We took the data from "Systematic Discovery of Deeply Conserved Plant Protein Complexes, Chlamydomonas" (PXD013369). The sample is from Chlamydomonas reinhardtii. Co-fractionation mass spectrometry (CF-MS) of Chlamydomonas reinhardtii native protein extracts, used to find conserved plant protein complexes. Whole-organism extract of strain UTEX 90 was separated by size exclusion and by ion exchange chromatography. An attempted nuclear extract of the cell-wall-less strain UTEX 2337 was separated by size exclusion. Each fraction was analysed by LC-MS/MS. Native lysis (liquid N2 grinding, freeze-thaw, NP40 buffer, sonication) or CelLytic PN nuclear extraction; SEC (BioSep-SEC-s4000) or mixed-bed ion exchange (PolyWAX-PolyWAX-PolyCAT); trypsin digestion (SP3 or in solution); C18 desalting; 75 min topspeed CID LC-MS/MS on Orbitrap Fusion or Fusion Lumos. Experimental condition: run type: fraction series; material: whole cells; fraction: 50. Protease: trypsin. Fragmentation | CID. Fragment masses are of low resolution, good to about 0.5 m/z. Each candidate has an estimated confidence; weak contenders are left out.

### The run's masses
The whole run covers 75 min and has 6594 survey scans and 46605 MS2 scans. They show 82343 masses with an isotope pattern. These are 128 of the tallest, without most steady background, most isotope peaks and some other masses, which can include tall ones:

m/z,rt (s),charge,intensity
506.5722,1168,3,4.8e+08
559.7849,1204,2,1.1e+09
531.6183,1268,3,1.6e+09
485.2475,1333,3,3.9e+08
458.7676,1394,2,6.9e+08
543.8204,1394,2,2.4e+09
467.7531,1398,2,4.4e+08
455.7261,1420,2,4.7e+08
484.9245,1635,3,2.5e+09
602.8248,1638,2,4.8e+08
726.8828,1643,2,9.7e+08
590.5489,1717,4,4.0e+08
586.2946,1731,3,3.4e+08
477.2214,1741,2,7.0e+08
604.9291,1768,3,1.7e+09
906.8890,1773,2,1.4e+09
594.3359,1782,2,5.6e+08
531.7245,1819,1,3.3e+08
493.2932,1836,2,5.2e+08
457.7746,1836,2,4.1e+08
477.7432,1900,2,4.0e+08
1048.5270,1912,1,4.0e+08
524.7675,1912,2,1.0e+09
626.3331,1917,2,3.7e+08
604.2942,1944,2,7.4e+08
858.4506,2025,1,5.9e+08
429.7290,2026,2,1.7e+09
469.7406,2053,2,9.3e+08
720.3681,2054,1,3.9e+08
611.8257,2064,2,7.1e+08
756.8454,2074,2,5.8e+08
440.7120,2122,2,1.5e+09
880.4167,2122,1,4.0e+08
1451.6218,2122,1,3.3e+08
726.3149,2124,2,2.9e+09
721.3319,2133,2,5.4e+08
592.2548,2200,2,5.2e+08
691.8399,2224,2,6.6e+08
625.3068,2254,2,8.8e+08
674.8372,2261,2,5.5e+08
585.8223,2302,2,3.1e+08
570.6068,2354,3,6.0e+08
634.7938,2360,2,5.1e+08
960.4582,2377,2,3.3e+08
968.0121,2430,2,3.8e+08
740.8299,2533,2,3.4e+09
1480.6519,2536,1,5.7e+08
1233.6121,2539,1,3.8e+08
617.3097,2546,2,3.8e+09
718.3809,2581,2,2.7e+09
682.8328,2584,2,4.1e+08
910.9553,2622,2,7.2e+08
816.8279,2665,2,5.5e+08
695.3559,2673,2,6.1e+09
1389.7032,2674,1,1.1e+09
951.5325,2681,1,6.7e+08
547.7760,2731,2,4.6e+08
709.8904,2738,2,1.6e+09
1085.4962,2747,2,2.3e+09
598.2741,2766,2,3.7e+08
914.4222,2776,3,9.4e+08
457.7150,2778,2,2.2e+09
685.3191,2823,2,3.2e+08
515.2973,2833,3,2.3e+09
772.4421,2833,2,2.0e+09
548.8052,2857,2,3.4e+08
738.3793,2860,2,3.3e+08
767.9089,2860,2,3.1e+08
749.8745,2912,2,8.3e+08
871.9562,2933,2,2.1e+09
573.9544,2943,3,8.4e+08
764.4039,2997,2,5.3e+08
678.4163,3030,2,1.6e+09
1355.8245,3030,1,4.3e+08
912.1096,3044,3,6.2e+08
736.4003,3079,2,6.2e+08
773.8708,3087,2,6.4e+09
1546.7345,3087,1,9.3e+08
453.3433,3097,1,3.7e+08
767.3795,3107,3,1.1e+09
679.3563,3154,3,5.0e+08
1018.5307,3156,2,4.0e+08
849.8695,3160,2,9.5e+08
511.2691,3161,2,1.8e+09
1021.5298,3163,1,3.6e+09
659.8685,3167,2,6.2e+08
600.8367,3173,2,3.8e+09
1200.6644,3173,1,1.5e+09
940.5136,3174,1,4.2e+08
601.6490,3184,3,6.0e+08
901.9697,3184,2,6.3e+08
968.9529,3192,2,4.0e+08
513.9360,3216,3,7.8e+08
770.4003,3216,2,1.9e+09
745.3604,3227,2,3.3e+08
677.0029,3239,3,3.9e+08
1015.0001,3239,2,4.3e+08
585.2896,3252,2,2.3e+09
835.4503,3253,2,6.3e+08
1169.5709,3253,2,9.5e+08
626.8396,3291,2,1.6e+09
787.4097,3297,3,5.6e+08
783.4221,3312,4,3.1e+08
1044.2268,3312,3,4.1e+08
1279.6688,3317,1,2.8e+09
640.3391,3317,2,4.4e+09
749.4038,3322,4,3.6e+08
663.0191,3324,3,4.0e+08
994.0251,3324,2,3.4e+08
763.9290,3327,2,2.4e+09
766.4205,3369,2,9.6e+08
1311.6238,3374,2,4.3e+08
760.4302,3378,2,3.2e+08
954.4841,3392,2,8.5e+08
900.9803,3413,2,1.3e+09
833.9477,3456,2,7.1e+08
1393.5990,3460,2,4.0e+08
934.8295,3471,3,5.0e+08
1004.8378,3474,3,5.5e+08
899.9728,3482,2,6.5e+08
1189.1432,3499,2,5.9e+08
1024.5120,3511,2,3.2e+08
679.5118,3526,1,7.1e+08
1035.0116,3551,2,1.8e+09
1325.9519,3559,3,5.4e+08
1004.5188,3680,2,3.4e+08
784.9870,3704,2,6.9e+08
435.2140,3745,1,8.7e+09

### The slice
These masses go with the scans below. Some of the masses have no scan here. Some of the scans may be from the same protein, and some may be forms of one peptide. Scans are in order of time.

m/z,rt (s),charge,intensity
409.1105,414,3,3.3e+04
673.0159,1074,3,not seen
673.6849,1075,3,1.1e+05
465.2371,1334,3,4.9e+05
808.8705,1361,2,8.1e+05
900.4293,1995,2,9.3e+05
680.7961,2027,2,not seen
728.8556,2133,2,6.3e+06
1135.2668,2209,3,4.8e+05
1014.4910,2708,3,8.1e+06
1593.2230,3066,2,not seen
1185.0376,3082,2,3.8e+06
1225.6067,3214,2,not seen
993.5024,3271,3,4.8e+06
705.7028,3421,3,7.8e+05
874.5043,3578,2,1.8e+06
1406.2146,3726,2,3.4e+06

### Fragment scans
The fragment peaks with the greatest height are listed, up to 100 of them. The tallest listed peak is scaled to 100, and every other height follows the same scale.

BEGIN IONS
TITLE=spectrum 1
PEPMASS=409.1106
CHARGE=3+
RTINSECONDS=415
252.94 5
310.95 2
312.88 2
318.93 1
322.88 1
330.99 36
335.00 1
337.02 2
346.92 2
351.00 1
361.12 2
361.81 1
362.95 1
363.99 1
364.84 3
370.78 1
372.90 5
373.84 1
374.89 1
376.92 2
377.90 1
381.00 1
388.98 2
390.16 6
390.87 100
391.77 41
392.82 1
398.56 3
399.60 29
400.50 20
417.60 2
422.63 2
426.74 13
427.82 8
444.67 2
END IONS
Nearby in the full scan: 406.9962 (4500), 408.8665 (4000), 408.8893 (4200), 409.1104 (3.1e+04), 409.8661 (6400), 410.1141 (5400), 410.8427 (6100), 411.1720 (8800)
Peak labels: nothing assigned
Candidate sequences: unidentified

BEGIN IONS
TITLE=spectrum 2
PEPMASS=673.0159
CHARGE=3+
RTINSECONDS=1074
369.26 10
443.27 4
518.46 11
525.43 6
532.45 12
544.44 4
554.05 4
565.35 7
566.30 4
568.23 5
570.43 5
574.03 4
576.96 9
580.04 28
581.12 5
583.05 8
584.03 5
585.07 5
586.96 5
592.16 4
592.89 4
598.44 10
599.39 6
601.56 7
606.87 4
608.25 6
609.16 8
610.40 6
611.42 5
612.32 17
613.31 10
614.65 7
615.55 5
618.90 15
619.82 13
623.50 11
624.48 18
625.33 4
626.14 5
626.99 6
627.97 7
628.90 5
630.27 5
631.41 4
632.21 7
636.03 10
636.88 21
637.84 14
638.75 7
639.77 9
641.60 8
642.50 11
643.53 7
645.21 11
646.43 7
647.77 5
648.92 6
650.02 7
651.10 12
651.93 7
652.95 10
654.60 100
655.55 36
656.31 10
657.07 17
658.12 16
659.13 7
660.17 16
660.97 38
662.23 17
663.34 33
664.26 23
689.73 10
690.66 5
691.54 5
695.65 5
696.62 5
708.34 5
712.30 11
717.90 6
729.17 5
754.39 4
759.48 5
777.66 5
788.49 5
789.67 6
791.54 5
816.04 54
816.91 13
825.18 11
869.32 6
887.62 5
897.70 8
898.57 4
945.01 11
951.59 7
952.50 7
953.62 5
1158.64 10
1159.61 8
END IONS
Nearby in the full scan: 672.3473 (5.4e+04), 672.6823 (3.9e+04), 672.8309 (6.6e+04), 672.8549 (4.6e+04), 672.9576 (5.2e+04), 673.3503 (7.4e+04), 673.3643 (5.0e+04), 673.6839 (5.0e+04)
Peak labels: y3+ +PPR at 369.26; y6+ +ETL at 712.30; y17++ at 945.01; b4+ at 443.27; b7+ +PPA at 708.34; b15++ at 825.18; b15-H2O++ at 816.04
Candidate sequences:
1) KGEKPPAPEDQQETLPPR (99%)

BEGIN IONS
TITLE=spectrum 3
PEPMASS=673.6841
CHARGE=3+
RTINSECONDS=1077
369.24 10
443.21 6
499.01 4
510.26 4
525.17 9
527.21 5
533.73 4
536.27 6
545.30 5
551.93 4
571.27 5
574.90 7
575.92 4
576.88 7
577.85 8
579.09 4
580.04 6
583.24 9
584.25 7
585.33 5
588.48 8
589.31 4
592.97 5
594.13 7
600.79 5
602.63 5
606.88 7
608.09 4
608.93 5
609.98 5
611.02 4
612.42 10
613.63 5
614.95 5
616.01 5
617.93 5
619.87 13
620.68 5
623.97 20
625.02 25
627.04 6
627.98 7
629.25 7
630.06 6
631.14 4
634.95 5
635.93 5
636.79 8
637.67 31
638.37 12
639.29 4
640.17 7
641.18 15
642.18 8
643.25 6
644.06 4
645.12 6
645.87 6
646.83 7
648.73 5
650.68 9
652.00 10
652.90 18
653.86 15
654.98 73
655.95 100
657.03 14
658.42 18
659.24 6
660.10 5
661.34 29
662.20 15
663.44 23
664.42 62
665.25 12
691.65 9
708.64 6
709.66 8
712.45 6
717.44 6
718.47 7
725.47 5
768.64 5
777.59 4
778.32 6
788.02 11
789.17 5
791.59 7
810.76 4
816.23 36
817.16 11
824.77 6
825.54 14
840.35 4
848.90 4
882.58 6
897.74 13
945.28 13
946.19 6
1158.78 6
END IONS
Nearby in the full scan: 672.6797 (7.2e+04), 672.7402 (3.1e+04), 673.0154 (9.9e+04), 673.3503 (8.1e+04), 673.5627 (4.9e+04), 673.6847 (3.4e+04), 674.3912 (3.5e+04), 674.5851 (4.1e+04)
Peak labels: y3+ +PPR at 369.24; y5+ +TL at 583.24; y6+ +E at 712.45; y11++ at 654.98; y14++ +PPA at 788.02; y17++ +GEK at 945.28; b4+ at 443.21; b10++ at 525.17; b15-H2O++ at 816.23
Candidate sequences:
1) KGEKPPAPEDQQETLPPR picked at isotope +2 (95%)

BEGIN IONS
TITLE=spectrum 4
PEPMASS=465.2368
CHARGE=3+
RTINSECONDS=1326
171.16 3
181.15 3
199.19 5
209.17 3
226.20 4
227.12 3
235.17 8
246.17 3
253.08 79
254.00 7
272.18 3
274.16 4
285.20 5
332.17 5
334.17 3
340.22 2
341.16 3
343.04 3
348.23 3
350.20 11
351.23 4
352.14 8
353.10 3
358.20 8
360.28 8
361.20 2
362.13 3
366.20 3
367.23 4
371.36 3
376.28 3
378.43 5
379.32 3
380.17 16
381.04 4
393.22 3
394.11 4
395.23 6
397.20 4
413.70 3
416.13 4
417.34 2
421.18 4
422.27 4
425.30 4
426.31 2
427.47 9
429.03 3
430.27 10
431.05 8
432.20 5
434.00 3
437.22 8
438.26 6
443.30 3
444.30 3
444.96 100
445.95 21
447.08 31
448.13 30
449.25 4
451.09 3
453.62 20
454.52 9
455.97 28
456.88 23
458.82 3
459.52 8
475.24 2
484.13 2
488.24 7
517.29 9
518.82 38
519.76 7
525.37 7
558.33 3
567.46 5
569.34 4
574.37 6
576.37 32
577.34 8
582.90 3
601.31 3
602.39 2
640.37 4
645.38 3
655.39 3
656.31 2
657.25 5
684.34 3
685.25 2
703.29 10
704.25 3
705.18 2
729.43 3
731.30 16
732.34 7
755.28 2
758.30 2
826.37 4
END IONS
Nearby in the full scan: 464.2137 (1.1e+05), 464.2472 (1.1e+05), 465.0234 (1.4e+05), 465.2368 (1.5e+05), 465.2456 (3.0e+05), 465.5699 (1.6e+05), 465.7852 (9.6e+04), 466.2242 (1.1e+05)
Peak labels: y2+ +AR at 246.17; y4+ +HW at 569.34; y5+ +D at 684.34; y6+ +A at 755.28; y7+ +A at 826.37; y9++ +PL at 518.82; y10++ +D at 576.37; y11+++ +K at 427.47; b3+ +NKD at 358.20; b4-H2O+ at 437.22; precursor-H2O+++ at 459.52
Candidate sequences:
1) NKDPLAADHWAR (99%)

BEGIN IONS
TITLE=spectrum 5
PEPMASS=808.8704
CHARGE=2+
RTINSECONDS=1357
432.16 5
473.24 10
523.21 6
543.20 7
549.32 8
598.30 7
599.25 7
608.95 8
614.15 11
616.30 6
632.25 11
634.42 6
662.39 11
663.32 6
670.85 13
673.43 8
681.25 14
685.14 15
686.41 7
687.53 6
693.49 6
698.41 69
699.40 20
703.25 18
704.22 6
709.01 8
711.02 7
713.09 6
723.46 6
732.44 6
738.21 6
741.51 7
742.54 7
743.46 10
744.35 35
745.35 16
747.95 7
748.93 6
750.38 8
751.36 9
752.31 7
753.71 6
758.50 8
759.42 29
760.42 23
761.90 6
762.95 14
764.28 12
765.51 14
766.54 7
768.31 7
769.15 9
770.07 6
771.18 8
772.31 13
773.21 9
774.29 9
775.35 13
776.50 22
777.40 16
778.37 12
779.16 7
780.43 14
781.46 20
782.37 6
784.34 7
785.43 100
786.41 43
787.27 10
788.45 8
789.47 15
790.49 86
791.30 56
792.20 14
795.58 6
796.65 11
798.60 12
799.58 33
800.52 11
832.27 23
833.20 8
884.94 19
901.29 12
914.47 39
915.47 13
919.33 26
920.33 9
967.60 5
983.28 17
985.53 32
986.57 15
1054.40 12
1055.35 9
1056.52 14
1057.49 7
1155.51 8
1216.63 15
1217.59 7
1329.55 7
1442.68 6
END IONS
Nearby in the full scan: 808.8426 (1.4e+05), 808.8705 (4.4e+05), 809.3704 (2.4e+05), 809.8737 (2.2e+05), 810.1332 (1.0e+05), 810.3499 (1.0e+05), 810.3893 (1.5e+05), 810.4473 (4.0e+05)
Peak labels: y4+ at 473.24; y6+ +PQ at 698.41; y7+ +S at 785.43; y8+ +E at 914.47; y9+ +A at 985.53; y10+ +A at 1056.52; y11+ +C[Carbamidomethyl] at 1216.63; y11++ at 608.95; y12++ +E at 673.43; y13++ +A at 709.01; y14++ +A at 744.35; b6+ at 632.25; b7+ +A at 703.25; b8+ +E at 832.27; b9+ +S at 919.33; b13+ at 1329.55; b14+ +L at 1442.68; y7-NH3+ at 768.31; b5-H2O+ at 543.20; b6-H2O+ at 614.15; b9-H2O+ at 901.29; precursor-H2O++ at 799.58; y6+ 13C at 699.40; b7+ 13C at 704.22; y7+ 13C at 786.41; b8+ 13C at 833.20; y8+ 13C at 915.47; b9+ 13C at 920.33; y9+ 13C at 986.57; y10+ 13C at 1057.49; y11+ 13C at 1217.59
Candidate sequences:
1) EAAEC[Carbamidomethyl]AAESPQGQLR (99%)

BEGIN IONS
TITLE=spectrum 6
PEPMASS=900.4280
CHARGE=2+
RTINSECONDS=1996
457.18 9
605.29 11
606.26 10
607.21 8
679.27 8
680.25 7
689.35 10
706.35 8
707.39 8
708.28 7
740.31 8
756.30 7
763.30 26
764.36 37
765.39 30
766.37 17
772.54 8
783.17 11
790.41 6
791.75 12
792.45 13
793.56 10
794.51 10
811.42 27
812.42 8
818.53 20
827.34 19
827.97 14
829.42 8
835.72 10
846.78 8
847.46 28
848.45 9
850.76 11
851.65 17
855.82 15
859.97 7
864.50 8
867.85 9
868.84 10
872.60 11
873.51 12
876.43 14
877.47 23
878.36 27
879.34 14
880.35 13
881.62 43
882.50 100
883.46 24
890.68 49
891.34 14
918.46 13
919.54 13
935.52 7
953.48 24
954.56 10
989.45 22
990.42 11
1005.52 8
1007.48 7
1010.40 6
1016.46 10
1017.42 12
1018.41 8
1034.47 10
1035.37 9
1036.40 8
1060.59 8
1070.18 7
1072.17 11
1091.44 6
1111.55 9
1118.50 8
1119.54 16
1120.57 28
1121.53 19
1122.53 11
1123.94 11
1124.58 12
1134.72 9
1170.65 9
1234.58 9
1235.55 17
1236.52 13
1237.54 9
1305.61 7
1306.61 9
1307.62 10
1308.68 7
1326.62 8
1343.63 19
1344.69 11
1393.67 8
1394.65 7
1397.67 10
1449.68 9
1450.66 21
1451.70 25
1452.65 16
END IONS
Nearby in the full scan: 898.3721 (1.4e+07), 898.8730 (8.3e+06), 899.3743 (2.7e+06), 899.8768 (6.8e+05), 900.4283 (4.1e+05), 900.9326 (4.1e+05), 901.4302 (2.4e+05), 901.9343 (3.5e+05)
Peak labels: y10+ at 689.35; y11+ +T at 790.41; y12+ +G at 847.46; y13+ +A at 918.46; y14+ +A at 989.45; y15+ +A at 1060.59; y18+ +PDA at 1343.63; b6+ at 457.18; b9+ +PDA at 740.31; b10+ +A at 811.42; b11+ +A at 882.50; b12+ +A at 953.48; b13+ +G at 1010.40; b14+ +T at 1111.55; b17+ +SGA at 1326.62; b18+ +A at 1397.67; y12-H2O+ at 829.42; b11-H2O+ at 864.50; b12-H2O+ at 935.52; precursor-H2O++ at 891.34; b10+ 13C at 812.42; y12+ 13C at 848.45; b11+ 13C at 883.46; b12+ 13C at 954.56; y14+ 13C at 990.42; y18+ 13C at 1344.69
Candidate sequences:
1) ALSGGAPDAAAAGTSGAAGGAAGA (90%)

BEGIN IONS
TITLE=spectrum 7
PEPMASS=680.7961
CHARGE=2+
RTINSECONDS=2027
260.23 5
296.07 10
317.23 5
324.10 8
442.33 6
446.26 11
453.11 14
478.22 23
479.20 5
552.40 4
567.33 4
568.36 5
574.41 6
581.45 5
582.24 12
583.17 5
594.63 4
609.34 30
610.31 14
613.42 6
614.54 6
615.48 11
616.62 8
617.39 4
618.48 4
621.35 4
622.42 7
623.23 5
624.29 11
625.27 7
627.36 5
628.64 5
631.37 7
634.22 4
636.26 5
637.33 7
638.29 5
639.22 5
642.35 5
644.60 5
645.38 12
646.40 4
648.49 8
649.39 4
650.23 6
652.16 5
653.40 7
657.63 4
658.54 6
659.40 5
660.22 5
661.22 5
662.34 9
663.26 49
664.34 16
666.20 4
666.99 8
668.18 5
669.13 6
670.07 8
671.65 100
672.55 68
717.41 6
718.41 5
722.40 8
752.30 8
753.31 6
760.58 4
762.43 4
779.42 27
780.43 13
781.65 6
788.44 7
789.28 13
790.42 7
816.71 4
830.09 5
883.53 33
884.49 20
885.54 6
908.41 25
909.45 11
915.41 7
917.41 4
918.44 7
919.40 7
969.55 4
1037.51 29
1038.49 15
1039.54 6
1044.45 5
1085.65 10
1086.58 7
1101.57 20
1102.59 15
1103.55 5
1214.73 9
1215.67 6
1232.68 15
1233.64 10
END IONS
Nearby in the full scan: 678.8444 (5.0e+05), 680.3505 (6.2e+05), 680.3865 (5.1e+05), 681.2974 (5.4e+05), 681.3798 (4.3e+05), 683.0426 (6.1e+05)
Peak labels: y3+ +AAR at 317.23; y4+ +E at 446.26; y5+ +Y at 609.34; y6+ +L at 722.40; y7+ +G at 779.42; y8+ +E at 908.41; y9+ +E at 1037.51; b2+ +C[Carbamidomethyl]Y at 324.10; b3+ +E at 453.11; b4+ +E at 582.24; b6+ +GL at 752.30; b7+ +Y at 915.41; b8+ +E at 1044.45; y7-NH3+ at 762.43; a2+ at 296.07; precursor-H2O++ at 671.65; b4+ 13C at 583.17; y5+ 13C at 610.31; y7+ 13C at 780.43; y8+ 13C at 909.45; y9+ 13C at 1038.49
Candidate sequences:
1) C[Carbamidomethyl]YEEGLYEAAR (99%)

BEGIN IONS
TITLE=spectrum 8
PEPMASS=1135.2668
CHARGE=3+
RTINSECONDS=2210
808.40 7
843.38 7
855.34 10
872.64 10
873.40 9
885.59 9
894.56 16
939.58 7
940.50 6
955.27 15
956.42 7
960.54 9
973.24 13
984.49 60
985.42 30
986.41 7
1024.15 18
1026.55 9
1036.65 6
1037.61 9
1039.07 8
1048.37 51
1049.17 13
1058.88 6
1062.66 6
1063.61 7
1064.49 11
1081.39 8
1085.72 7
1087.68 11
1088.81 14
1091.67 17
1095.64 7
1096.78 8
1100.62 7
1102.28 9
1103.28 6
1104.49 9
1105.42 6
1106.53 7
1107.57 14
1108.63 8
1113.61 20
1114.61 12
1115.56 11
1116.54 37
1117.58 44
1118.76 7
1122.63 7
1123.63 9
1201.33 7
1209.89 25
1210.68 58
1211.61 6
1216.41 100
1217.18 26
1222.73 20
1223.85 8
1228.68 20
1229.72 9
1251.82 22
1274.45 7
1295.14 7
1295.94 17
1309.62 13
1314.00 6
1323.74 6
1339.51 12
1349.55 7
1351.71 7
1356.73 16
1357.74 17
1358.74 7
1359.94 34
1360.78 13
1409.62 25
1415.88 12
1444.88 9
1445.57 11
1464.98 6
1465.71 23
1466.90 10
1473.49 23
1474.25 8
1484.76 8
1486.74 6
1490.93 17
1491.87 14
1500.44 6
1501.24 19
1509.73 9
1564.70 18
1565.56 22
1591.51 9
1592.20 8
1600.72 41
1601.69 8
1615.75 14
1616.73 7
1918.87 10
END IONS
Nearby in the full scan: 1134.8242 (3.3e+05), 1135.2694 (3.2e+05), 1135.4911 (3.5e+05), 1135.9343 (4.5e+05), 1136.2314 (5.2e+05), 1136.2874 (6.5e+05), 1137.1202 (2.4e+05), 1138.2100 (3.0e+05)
Peak labels: y9+ at 939.58; y10+ +S at 1026.55; y12+ +PV at 1222.73; y13+ +T at 1323.74; y21++ at 1048.37; y25++ at 1216.41; y26++ +A at 1251.82; y27++ +S at 1295.14; y28++ +E at 1359.94; y29++ +V at 1409.62; y30++ +A at 1444.88; y31++ +G at 1473.49; b15+ at 1309.62; b18+ +PPP at 1600.72; b24++ at 1091.67; b34++ at 1564.70; b35++ +T at 1615.75; y11-H2O+ at 1107.57; b17-NH3+ at 1486.74; y12+ 13C at 1223.85; b18+ 13C at 1601.69
Candidate sequences:
1) AQSTAGAVESAPAPAPPPPSKPATPVSPPTTAPVTR (90%)

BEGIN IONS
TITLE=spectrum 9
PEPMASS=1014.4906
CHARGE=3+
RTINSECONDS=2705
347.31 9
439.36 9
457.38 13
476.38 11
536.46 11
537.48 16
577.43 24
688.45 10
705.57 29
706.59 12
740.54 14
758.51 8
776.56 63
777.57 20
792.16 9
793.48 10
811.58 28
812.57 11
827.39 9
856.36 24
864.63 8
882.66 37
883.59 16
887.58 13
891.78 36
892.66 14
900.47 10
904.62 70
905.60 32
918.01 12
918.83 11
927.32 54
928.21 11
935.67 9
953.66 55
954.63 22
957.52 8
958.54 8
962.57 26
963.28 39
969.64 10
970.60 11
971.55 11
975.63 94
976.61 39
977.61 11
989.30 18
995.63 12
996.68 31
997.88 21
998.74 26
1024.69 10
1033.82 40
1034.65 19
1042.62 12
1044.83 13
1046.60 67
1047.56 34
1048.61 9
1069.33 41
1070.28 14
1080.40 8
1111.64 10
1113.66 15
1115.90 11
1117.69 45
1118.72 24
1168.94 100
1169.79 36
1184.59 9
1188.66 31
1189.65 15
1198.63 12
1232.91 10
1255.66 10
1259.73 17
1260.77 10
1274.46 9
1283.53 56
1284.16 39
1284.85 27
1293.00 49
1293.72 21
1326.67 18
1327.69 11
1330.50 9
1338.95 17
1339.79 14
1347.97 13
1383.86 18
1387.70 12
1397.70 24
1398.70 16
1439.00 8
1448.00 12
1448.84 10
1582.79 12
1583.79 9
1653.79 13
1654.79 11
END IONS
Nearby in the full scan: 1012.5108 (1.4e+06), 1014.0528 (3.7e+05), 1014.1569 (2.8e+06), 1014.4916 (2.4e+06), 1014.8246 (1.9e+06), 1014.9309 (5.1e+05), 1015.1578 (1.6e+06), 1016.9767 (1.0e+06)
Peak labels: y3+ +AEK at 347.31; y4+ +E at 476.38; y5+ +T at 577.43; y6+ +Q at 705.57; y7+ +A at 776.56; y8+ +Q at 904.62; y9+ +A at 975.63; y10+ +A at 1046.60; y11+ +A at 1117.69; y12+ +A at 1188.66; y13+ +A at 1259.73; y25++ at 1044.83; y26++ +A at 1080.40; y27++ +A at 1115.90; y31++ at 1293.00; b6+ at 457.38; b9+ +PDA at 740.54; b10+ +A at 811.58; b12+ +AA at 953.66; b14+ +GT at 1111.64; b21++ at 792.16; b23++ +AG at 856.36; b24++ +A at 891.78; b25++ +A at 927.32; b26++ +A at 962.57; b28++ +AA at 1033.82; b29++ +A at 1069.33; b31++ +QA at 1168.94; b32++ +Q at 1232.91; b33++ +T at 1283.53; b36++ +EAE at 1448.00; y6-NH3+ at 688.45; y7-H2O+ at 758.51; y8-NH3+ at 887.58; b6-H2O+ at 439.36; b7-H2O+ at 536.46; b11-H2O+ at 864.63; b12-H2O+ at 935.67; b27-H2O++ at 989.30; b28-H2O++ at 1024.69; b33-H2O++ at 1274.46; b34-H2O++ at 1338.95; b36-H2O++ at 1439.00; b11+ or b24-H2O++ at 882.66; b34++ or y33-H2O++ at 1347.97; y6+ 13C at 706.59; y7+ 13C at 777.57; b10+ 13C at 812.57; y8+ 13C at 905.60; b12+ 13C at 954.63; y9+ 13C at 976.61; y10+ 13C at 1047.56; y11+ 13C at 1118.72; y12+ 13C at 1189.65; y13+ 13C at 1260.77
Candidate sequences:
1) ALSGGAPDAAAAGTSGAAGGAAGAAAAAAQAQTEAEK picked at isotope +1 (99%)

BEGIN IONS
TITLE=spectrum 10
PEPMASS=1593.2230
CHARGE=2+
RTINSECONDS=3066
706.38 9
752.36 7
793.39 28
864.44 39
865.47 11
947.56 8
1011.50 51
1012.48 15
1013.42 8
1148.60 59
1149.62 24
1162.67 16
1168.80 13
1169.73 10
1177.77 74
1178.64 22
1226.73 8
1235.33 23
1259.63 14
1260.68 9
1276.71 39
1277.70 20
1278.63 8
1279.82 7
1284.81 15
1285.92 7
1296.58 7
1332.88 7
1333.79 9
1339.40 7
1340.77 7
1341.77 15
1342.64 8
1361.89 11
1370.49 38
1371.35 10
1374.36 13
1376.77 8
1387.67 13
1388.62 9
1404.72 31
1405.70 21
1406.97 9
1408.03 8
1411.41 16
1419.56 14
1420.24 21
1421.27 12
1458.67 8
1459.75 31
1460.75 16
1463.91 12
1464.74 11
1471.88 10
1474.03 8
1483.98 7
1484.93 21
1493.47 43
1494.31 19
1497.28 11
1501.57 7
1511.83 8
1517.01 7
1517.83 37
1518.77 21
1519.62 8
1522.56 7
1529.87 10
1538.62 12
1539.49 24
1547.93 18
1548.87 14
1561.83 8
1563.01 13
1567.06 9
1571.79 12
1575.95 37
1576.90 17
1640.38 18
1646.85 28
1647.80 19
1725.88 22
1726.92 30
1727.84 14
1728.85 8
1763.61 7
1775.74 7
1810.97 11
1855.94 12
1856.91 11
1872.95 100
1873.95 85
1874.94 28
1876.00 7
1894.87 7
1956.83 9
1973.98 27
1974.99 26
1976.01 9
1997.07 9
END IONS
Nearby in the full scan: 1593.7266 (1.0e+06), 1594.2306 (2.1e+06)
Peak labels: y6+ at 706.38; y7+ +S at 793.39; y8+ +A at 864.44; y9+ +F at 1011.50; y10+ +H at 1148.60; y11+ +Q at 1276.71; y12+ +Q at 1404.72; y13+ +L at 1517.83; y14+ +E at 1646.85; y15+ +E at 1775.74; y16+ +P at 1872.95; y17+ +T at 1973.98; y20++ +YGC[Carbamidomethyl] at 1177.77; y21++ +D at 1235.33; y22++ +V at 1284.81; y23++ +N at 1341.77; y24++ +G at 1370.49; y26++ +FV at 1493.47; y11-NH3+ at 1259.63; y12-NH3+ at 1387.67; y16-NH3+ at 1855.94; y23-H2O++ at 1332.88; b12-NH3+ at 1296.58; y8+ 13C at 865.47; y9+ 13C at 1012.48; y10+ 13C at 1149.62; y11-NH3+ 13C at 1260.68; y11+ 13C at 1277.70; y12-NH3+ 13C at 1388.62; y12+ 13C at 1405.70; y13+ 13C at 1518.77; y14+ 13C at 1647.80; y16-NH3+ 13C at 1856.91; y16+ 13C at 1873.95; y17+ 13C at 1974.99
Candidate sequences:
1) SIFVGNVDYGC[Carbamidomethyl]TPEELQQHFASC[Carbamidomethyl]GTVNR (99%)

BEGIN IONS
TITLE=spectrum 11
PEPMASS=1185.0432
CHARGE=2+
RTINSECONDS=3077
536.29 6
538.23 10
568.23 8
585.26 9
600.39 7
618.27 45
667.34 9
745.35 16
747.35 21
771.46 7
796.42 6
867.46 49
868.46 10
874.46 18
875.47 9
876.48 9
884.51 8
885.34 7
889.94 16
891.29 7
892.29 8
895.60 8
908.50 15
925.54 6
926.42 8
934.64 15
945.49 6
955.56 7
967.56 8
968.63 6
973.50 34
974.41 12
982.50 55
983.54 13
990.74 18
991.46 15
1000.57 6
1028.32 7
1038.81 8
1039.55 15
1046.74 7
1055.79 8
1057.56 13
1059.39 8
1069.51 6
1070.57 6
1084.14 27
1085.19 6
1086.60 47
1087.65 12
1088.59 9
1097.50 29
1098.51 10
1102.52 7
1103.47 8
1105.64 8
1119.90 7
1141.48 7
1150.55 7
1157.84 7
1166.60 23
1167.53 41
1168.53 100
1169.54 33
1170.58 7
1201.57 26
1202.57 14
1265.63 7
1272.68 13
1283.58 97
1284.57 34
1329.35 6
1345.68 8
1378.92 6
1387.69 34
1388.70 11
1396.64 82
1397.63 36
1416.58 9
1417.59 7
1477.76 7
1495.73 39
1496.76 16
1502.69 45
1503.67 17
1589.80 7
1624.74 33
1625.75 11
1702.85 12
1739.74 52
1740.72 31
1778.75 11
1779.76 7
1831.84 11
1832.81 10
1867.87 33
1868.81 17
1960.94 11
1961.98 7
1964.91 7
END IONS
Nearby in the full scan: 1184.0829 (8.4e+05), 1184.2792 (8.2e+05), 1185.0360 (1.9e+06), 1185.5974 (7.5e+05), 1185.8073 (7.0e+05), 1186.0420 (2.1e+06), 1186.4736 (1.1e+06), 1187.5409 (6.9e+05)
Peak labels: y4+ at 538.23; y5+ +E at 667.34; y7+ +SL at 867.46; y8+ +D at 982.50; y9+ +D at 1097.50; y10+ +A at 1168.53; y11+ +D at 1283.58; y12+ +I at 1396.64; y13+ +V at 1495.73; y14+ +E at 1624.74; y15+ +D at 1739.74; y16+ +K at 1867.87; y16++ at 934.64; y17++ +I at 991.46; y19++ +GE at 1084.14; b7+ at 745.35; b8+ +E at 874.46; b9+ +V at 973.50; b10+ +I at 1086.60; b11+ +D at 1201.57; b12+ +A at 1272.68; b13+ +D at 1387.69; b14+ +D at 1502.69; b15+ +S at 1589.80; b16+ +L at 1702.85; b17+ +E at 1831.84; b18+ +E at 1960.94; y10-H2O+ at 1150.55; y11-H2O+ at 1265.63; y13-H2O+ at 1477.76; y16-H2O++ at 925.54; b9-H2O+ at 955.56; b10-NH3+ at 1069.51; a9+ at 945.49; y7+ 13C at 868.46; b8+ 13C at 875.47; b9+ 13C at 974.41; y8+ 13C at 983.54; b10+ 13C at 1087.65; y9+ 13C at 1098.51; y10+ 13C at 1169.54; b11+ 13C at 1202.57; y11+ 13C at 1284.57; b13+ 13C at 1388.70; y12+ 13C at 1397.63; y13+ 13C at 1496.76; b14+ 13C at 1503.67; y14+ 13C at 1625.75; y15+ 13C at 1740.72; b17+ 13C at 1832.81; y16+ 13C at 1868.81; b18+ 13C at 1961.98
Candidate sequences:
1) MAGEIKDEVIDADDSLEEDFK (99%)

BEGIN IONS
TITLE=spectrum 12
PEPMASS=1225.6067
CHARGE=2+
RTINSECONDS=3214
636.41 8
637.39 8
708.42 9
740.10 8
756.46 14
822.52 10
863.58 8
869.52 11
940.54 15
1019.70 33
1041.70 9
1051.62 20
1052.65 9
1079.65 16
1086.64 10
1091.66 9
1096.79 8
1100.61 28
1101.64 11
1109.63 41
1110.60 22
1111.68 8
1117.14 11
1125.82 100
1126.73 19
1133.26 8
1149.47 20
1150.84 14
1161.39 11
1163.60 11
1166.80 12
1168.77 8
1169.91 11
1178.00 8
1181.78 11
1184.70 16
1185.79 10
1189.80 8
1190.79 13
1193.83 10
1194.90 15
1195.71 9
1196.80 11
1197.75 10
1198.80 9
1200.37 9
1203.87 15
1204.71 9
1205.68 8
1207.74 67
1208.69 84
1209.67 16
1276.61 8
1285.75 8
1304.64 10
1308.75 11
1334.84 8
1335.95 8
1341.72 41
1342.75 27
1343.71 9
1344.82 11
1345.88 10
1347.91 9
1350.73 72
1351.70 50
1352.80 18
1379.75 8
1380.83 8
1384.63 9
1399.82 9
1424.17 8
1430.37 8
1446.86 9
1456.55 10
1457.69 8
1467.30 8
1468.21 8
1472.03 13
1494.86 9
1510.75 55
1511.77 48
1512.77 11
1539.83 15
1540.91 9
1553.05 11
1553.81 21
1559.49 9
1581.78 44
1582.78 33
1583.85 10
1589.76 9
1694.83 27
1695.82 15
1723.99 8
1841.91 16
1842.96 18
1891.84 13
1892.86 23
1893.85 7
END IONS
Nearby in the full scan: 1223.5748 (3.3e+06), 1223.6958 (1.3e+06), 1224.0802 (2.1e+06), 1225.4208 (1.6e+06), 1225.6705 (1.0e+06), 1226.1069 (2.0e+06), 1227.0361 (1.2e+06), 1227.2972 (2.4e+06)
Peak labels: y5+ at 636.41; y8+ +GGI at 863.58; y10+ +ST at 1051.62; y13+ +PSD at 1350.73; y14+ +C[Carbamidomethyl] at 1510.75; y15+ +A at 1581.78; y16+ +L at 1694.83; y17+ +F at 1841.91; y19++ +PV at 1019.70; y21++ +PD at 1125.82; b7+ at 756.46; b8+ +L at 869.52; b9+ +A at 940.54; b10+ +C[Carbamidomethyl] at 1100.61; b13+ +PSD at 1399.82; y10+ 13C at 1052.65; b10+ 13C at 1101.64; y13+ 13C at 1351.70; y14+ 13C at 1511.77; y15+ 13C at 1582.78; y16+ 13C at 1695.82; y17+ 13C at 1842.96
Candidate sequences:
1) ISPDPVFLAC[Carbamidomethyl]PSDSTGGIYAINR (99%)

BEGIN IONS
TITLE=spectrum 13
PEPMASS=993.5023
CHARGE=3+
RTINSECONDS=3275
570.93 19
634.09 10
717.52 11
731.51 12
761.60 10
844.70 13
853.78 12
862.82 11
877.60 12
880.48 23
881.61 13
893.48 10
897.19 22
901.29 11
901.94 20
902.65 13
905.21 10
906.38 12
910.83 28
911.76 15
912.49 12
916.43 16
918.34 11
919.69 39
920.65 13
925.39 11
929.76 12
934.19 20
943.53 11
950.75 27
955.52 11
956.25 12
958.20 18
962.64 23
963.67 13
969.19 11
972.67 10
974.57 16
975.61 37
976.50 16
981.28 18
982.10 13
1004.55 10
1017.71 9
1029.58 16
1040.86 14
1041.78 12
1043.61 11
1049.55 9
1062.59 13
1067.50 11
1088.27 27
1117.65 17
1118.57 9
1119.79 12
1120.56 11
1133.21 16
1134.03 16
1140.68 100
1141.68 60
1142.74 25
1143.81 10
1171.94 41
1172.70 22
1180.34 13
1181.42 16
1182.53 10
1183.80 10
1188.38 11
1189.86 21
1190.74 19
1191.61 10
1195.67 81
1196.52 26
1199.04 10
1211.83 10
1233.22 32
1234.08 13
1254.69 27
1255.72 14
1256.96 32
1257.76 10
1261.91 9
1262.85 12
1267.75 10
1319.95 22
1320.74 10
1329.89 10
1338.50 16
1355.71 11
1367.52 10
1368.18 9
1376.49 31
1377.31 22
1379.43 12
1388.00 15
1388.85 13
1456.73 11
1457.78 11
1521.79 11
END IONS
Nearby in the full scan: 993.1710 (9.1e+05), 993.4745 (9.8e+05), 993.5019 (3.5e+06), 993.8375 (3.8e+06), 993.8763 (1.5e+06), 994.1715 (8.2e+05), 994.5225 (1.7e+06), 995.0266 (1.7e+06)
Peak labels: y7+ at 717.52; y9+ +YY at 1043.61; y10+ +P at 1140.68; y11+ +N at 1254.69; y12+ +T at 1355.71; y13+ +T at 1456.73; y21++ at 1211.83; y23++ +DT at 1319.95; y24++ +I at 1376.49; b13+ at 1521.79; b13++ at 761.60; b16++ +TTN at 919.69; b18++ +PY at 1049.55; b24++ at 1388.00; y18++ or b18-H2O++ at 1040.86; y10+ 13C at 1141.68; y11+ 13C at 1255.72; y13+ 13C at 1457.78
Candidate sequences:
1) IIIDTNNNPEHFLTTNPYYDSLVVGK picked at isotope +1 (95%)

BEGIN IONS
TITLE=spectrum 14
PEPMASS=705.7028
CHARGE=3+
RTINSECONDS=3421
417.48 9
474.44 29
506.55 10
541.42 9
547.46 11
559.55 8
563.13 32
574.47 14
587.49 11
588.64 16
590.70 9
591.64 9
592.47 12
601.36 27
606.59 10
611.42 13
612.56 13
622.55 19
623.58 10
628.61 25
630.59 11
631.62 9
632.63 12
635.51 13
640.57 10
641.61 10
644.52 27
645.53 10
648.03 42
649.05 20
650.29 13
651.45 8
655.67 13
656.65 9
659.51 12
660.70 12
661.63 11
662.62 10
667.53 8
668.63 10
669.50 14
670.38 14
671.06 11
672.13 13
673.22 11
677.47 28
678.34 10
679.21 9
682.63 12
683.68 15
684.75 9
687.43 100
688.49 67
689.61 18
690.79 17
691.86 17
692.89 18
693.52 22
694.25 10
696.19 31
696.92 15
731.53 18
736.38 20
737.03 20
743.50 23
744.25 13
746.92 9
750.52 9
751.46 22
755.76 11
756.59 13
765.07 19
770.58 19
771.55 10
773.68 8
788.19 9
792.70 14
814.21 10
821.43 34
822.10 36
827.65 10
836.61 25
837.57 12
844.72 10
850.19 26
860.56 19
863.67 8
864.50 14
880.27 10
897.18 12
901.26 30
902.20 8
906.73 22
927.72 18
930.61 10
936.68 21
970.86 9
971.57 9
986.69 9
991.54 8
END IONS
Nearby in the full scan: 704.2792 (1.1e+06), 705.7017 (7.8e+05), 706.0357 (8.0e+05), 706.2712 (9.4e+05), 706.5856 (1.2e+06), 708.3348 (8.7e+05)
Peak labels: y3+ +LER at 417.48; y4+ +G at 474.44; y5+ +I at 587.49; y6+ +G at 644.52; y7+ +S at 731.53; y8+ +E at 860.56; y9+ +M at 991.54; y11++ +AL at 588.64; y16++ at 897.18; b9++ at 506.55; b10++ +L at 563.13; b11++ +M at 628.61; b15++ at 821.43; b16++ +G at 850.19; b17++ +L at 906.73; b18+++ +E at 648.03; y6+ 13C at 645.53
Candidate sequences:
1) KGHFDELIALMESGIGLER (99%)

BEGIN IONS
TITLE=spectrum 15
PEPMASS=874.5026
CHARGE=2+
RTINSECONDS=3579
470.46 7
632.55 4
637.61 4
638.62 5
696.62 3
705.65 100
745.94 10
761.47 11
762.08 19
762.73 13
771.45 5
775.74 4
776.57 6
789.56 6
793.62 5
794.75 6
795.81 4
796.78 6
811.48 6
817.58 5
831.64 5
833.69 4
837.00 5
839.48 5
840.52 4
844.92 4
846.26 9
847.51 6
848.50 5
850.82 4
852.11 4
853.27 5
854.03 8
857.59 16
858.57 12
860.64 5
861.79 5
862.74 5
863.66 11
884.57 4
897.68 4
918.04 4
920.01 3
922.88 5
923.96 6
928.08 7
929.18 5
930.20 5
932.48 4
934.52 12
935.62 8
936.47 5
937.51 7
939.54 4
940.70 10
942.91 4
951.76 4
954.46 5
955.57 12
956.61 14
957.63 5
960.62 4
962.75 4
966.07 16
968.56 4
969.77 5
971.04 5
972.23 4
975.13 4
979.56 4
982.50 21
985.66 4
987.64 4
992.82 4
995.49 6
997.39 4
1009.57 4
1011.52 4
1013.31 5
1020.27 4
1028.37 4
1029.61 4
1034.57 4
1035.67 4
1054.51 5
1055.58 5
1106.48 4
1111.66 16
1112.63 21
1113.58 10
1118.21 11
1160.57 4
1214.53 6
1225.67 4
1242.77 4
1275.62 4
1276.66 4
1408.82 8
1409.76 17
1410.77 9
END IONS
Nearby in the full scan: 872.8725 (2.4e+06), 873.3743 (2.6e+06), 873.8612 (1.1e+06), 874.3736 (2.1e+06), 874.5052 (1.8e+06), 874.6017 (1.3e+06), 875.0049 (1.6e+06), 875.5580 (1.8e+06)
Peak labels: y7+ at 884.57; y8+ +A at 955.57; y10+ +GV at 1111.66; y13+ +PSI at 1408.82; y14++ +L at 761.47; b6+ at 637.61; b8+ +GV at 793.62; b10+ +AQ at 992.82; y8-H2O+ at 937.51
Candidate sequences:
1) LLLPSIGVAQDFISFK (90%)

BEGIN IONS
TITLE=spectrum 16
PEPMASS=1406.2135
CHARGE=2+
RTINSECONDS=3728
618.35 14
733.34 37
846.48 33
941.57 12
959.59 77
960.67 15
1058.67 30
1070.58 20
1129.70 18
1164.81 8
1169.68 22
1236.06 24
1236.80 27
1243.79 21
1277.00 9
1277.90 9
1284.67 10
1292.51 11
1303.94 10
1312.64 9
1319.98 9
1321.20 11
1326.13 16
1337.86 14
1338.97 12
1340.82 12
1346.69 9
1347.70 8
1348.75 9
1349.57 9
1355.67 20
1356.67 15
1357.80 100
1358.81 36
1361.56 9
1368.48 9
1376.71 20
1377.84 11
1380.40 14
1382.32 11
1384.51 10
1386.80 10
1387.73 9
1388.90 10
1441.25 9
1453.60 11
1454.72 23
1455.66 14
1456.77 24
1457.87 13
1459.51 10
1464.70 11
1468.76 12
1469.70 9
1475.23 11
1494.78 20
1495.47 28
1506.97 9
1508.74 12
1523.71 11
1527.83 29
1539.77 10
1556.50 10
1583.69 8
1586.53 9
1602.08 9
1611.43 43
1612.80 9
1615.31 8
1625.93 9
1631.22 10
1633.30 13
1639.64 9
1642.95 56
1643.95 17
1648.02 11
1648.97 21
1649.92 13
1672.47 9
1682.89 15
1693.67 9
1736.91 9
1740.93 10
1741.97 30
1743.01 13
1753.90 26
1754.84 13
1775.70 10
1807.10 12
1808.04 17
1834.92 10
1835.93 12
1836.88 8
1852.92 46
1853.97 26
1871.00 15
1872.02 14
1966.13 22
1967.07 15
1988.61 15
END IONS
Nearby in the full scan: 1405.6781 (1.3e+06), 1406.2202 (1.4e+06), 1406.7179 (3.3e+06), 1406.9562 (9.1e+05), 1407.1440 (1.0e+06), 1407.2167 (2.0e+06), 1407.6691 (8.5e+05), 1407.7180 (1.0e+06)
Peak labels: y5+ at 618.35; y6+ +D at 733.34; y7+ +L at 846.48; y8+ +L at 959.59; y9+ +V at 1058.67; y10+ +A at 1129.70; y11+ +N at 1243.79; y12+ +N at 1357.80; y13+ +V at 1456.77; y14+ +A at 1527.83; y15+ +D at 1642.95; y16+ +V at 1741.97; y17+ +E at 1871.00; b8+ at 941.57; b9+ +E at 1070.58; b10+ +V at 1169.68; b11+ +D at 1284.67; b12+ +A at 1355.67; b13+ +V at 1454.72; b15+ +NN at 1682.89; b16+ +A at 1753.90; b17+ +V at 1852.92; b18+ +L at 1966.13; b16-NH3+ at 1736.91; b17-H2O+ at 1834.92; b17-NH3+ at 1835.93; y8+ 13C at 960.67; b12+ 13C at 1356.67; y12+ 13C at 1358.81; b13+ 13C at 1455.66; y13+ 13C at 1457.87; y15+ 13C at 1643.95; y16+ 13C at 1743.01; b16+ 13C at 1754.84; b17-NH3+ 13C at 1836.88; y17+ 13C at 1872.02
Candidate sequences:
1) AFAYVEFLEVDAVNNAVLLDNSELR (99%)

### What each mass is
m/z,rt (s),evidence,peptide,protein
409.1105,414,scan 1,unassigned,-
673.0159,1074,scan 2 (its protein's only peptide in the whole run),KGEKPPAPEDQQETLPPR,Negatively light-regulated protein (A8IMV0) (rests on one peptide)
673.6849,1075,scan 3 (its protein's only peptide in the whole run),KGEKPPAPEDQQETLPPR picked at isotope +2,Negatively light-regulated protein (A8IMV0) (rests on one peptide)
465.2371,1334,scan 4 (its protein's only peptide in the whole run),NKDPLAADHWAR,Uncharacterized protein (A8HV24) (rests on one peptide)
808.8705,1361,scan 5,EAAEC[Carbamidomethyl]AAESPQGQLR,Clathrin heavy chain (A0A2K3E2B8)
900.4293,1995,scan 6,ALSGGAPDAAAAGTSGAAGGAAGA,RRM domain-containing protein (A0A2K3DNK3)
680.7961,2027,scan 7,C[Carbamidomethyl]YEEGLYEAAR,Clathrin heavy chain (A0A2K3E2B8)
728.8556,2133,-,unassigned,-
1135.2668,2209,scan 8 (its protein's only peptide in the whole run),AQSTAGAVESAPAPAPPPPSKPATPVSPPTTAPVTR,Protein kinase domain-containing protein (A0A2K3DKA8) (rests on one peptide)
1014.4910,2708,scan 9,ALSGGAPDAAAAGTSGAAGGAAGAAAAAAQAQTEAEK picked at isotope +1,RRM domain-containing protein (A0A2K3DNK3)
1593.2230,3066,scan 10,SIFVGNVDYGC[Carbamidomethyl]TPEELQQHFASC[Carbamidomethyl]GTVNR,RRM domain-containing protein (A0A2K3DNK3)
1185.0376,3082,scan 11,MAGEIKDEVIDADDSLEEDFK,ATP2
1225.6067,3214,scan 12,ISPDPVFLAC[Carbamidomethyl]PSDSTGGIYAINR,Clathrin heavy chain (A0A2K3E2B8)
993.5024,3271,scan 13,IIIDTNNNPEHFLTTNPYYDSLVVGK picked at isotope +1,Clathrin heavy chain (A0A2K3E2B8)
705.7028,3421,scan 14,KGHFDELIALMESGIGLER,Clathrin heavy chain (A0A2K3E2B8)
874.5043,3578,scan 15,LLLPSIGVAQDFISFK,Clathrin heavy chain (A0A2K3E2B8)
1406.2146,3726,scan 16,AFAYVEFLEVDAVNNAVLLDNSELR,RRM domain-containing protein (A0A2K3DNK3)

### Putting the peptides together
- Scans 5, 7, 12, 13, 14 and 15: 6 peptides of Clathrin heavy chain (CHLRE_02g101400v5, A0A2K3E2B8). These scans cover residues 11-26, 308-330, 389-403, 893-918, 1216-1226 and 1304-1322 of its 1711 residues.
- Scans 6, 9, 10 and 16: 4 peptides of RRM domain-containing protein (CHLRE_06g274500v5, A0A2K3DNK3). These scans cover residues 56-92, 99-126 and 139-163 of its 250 residues.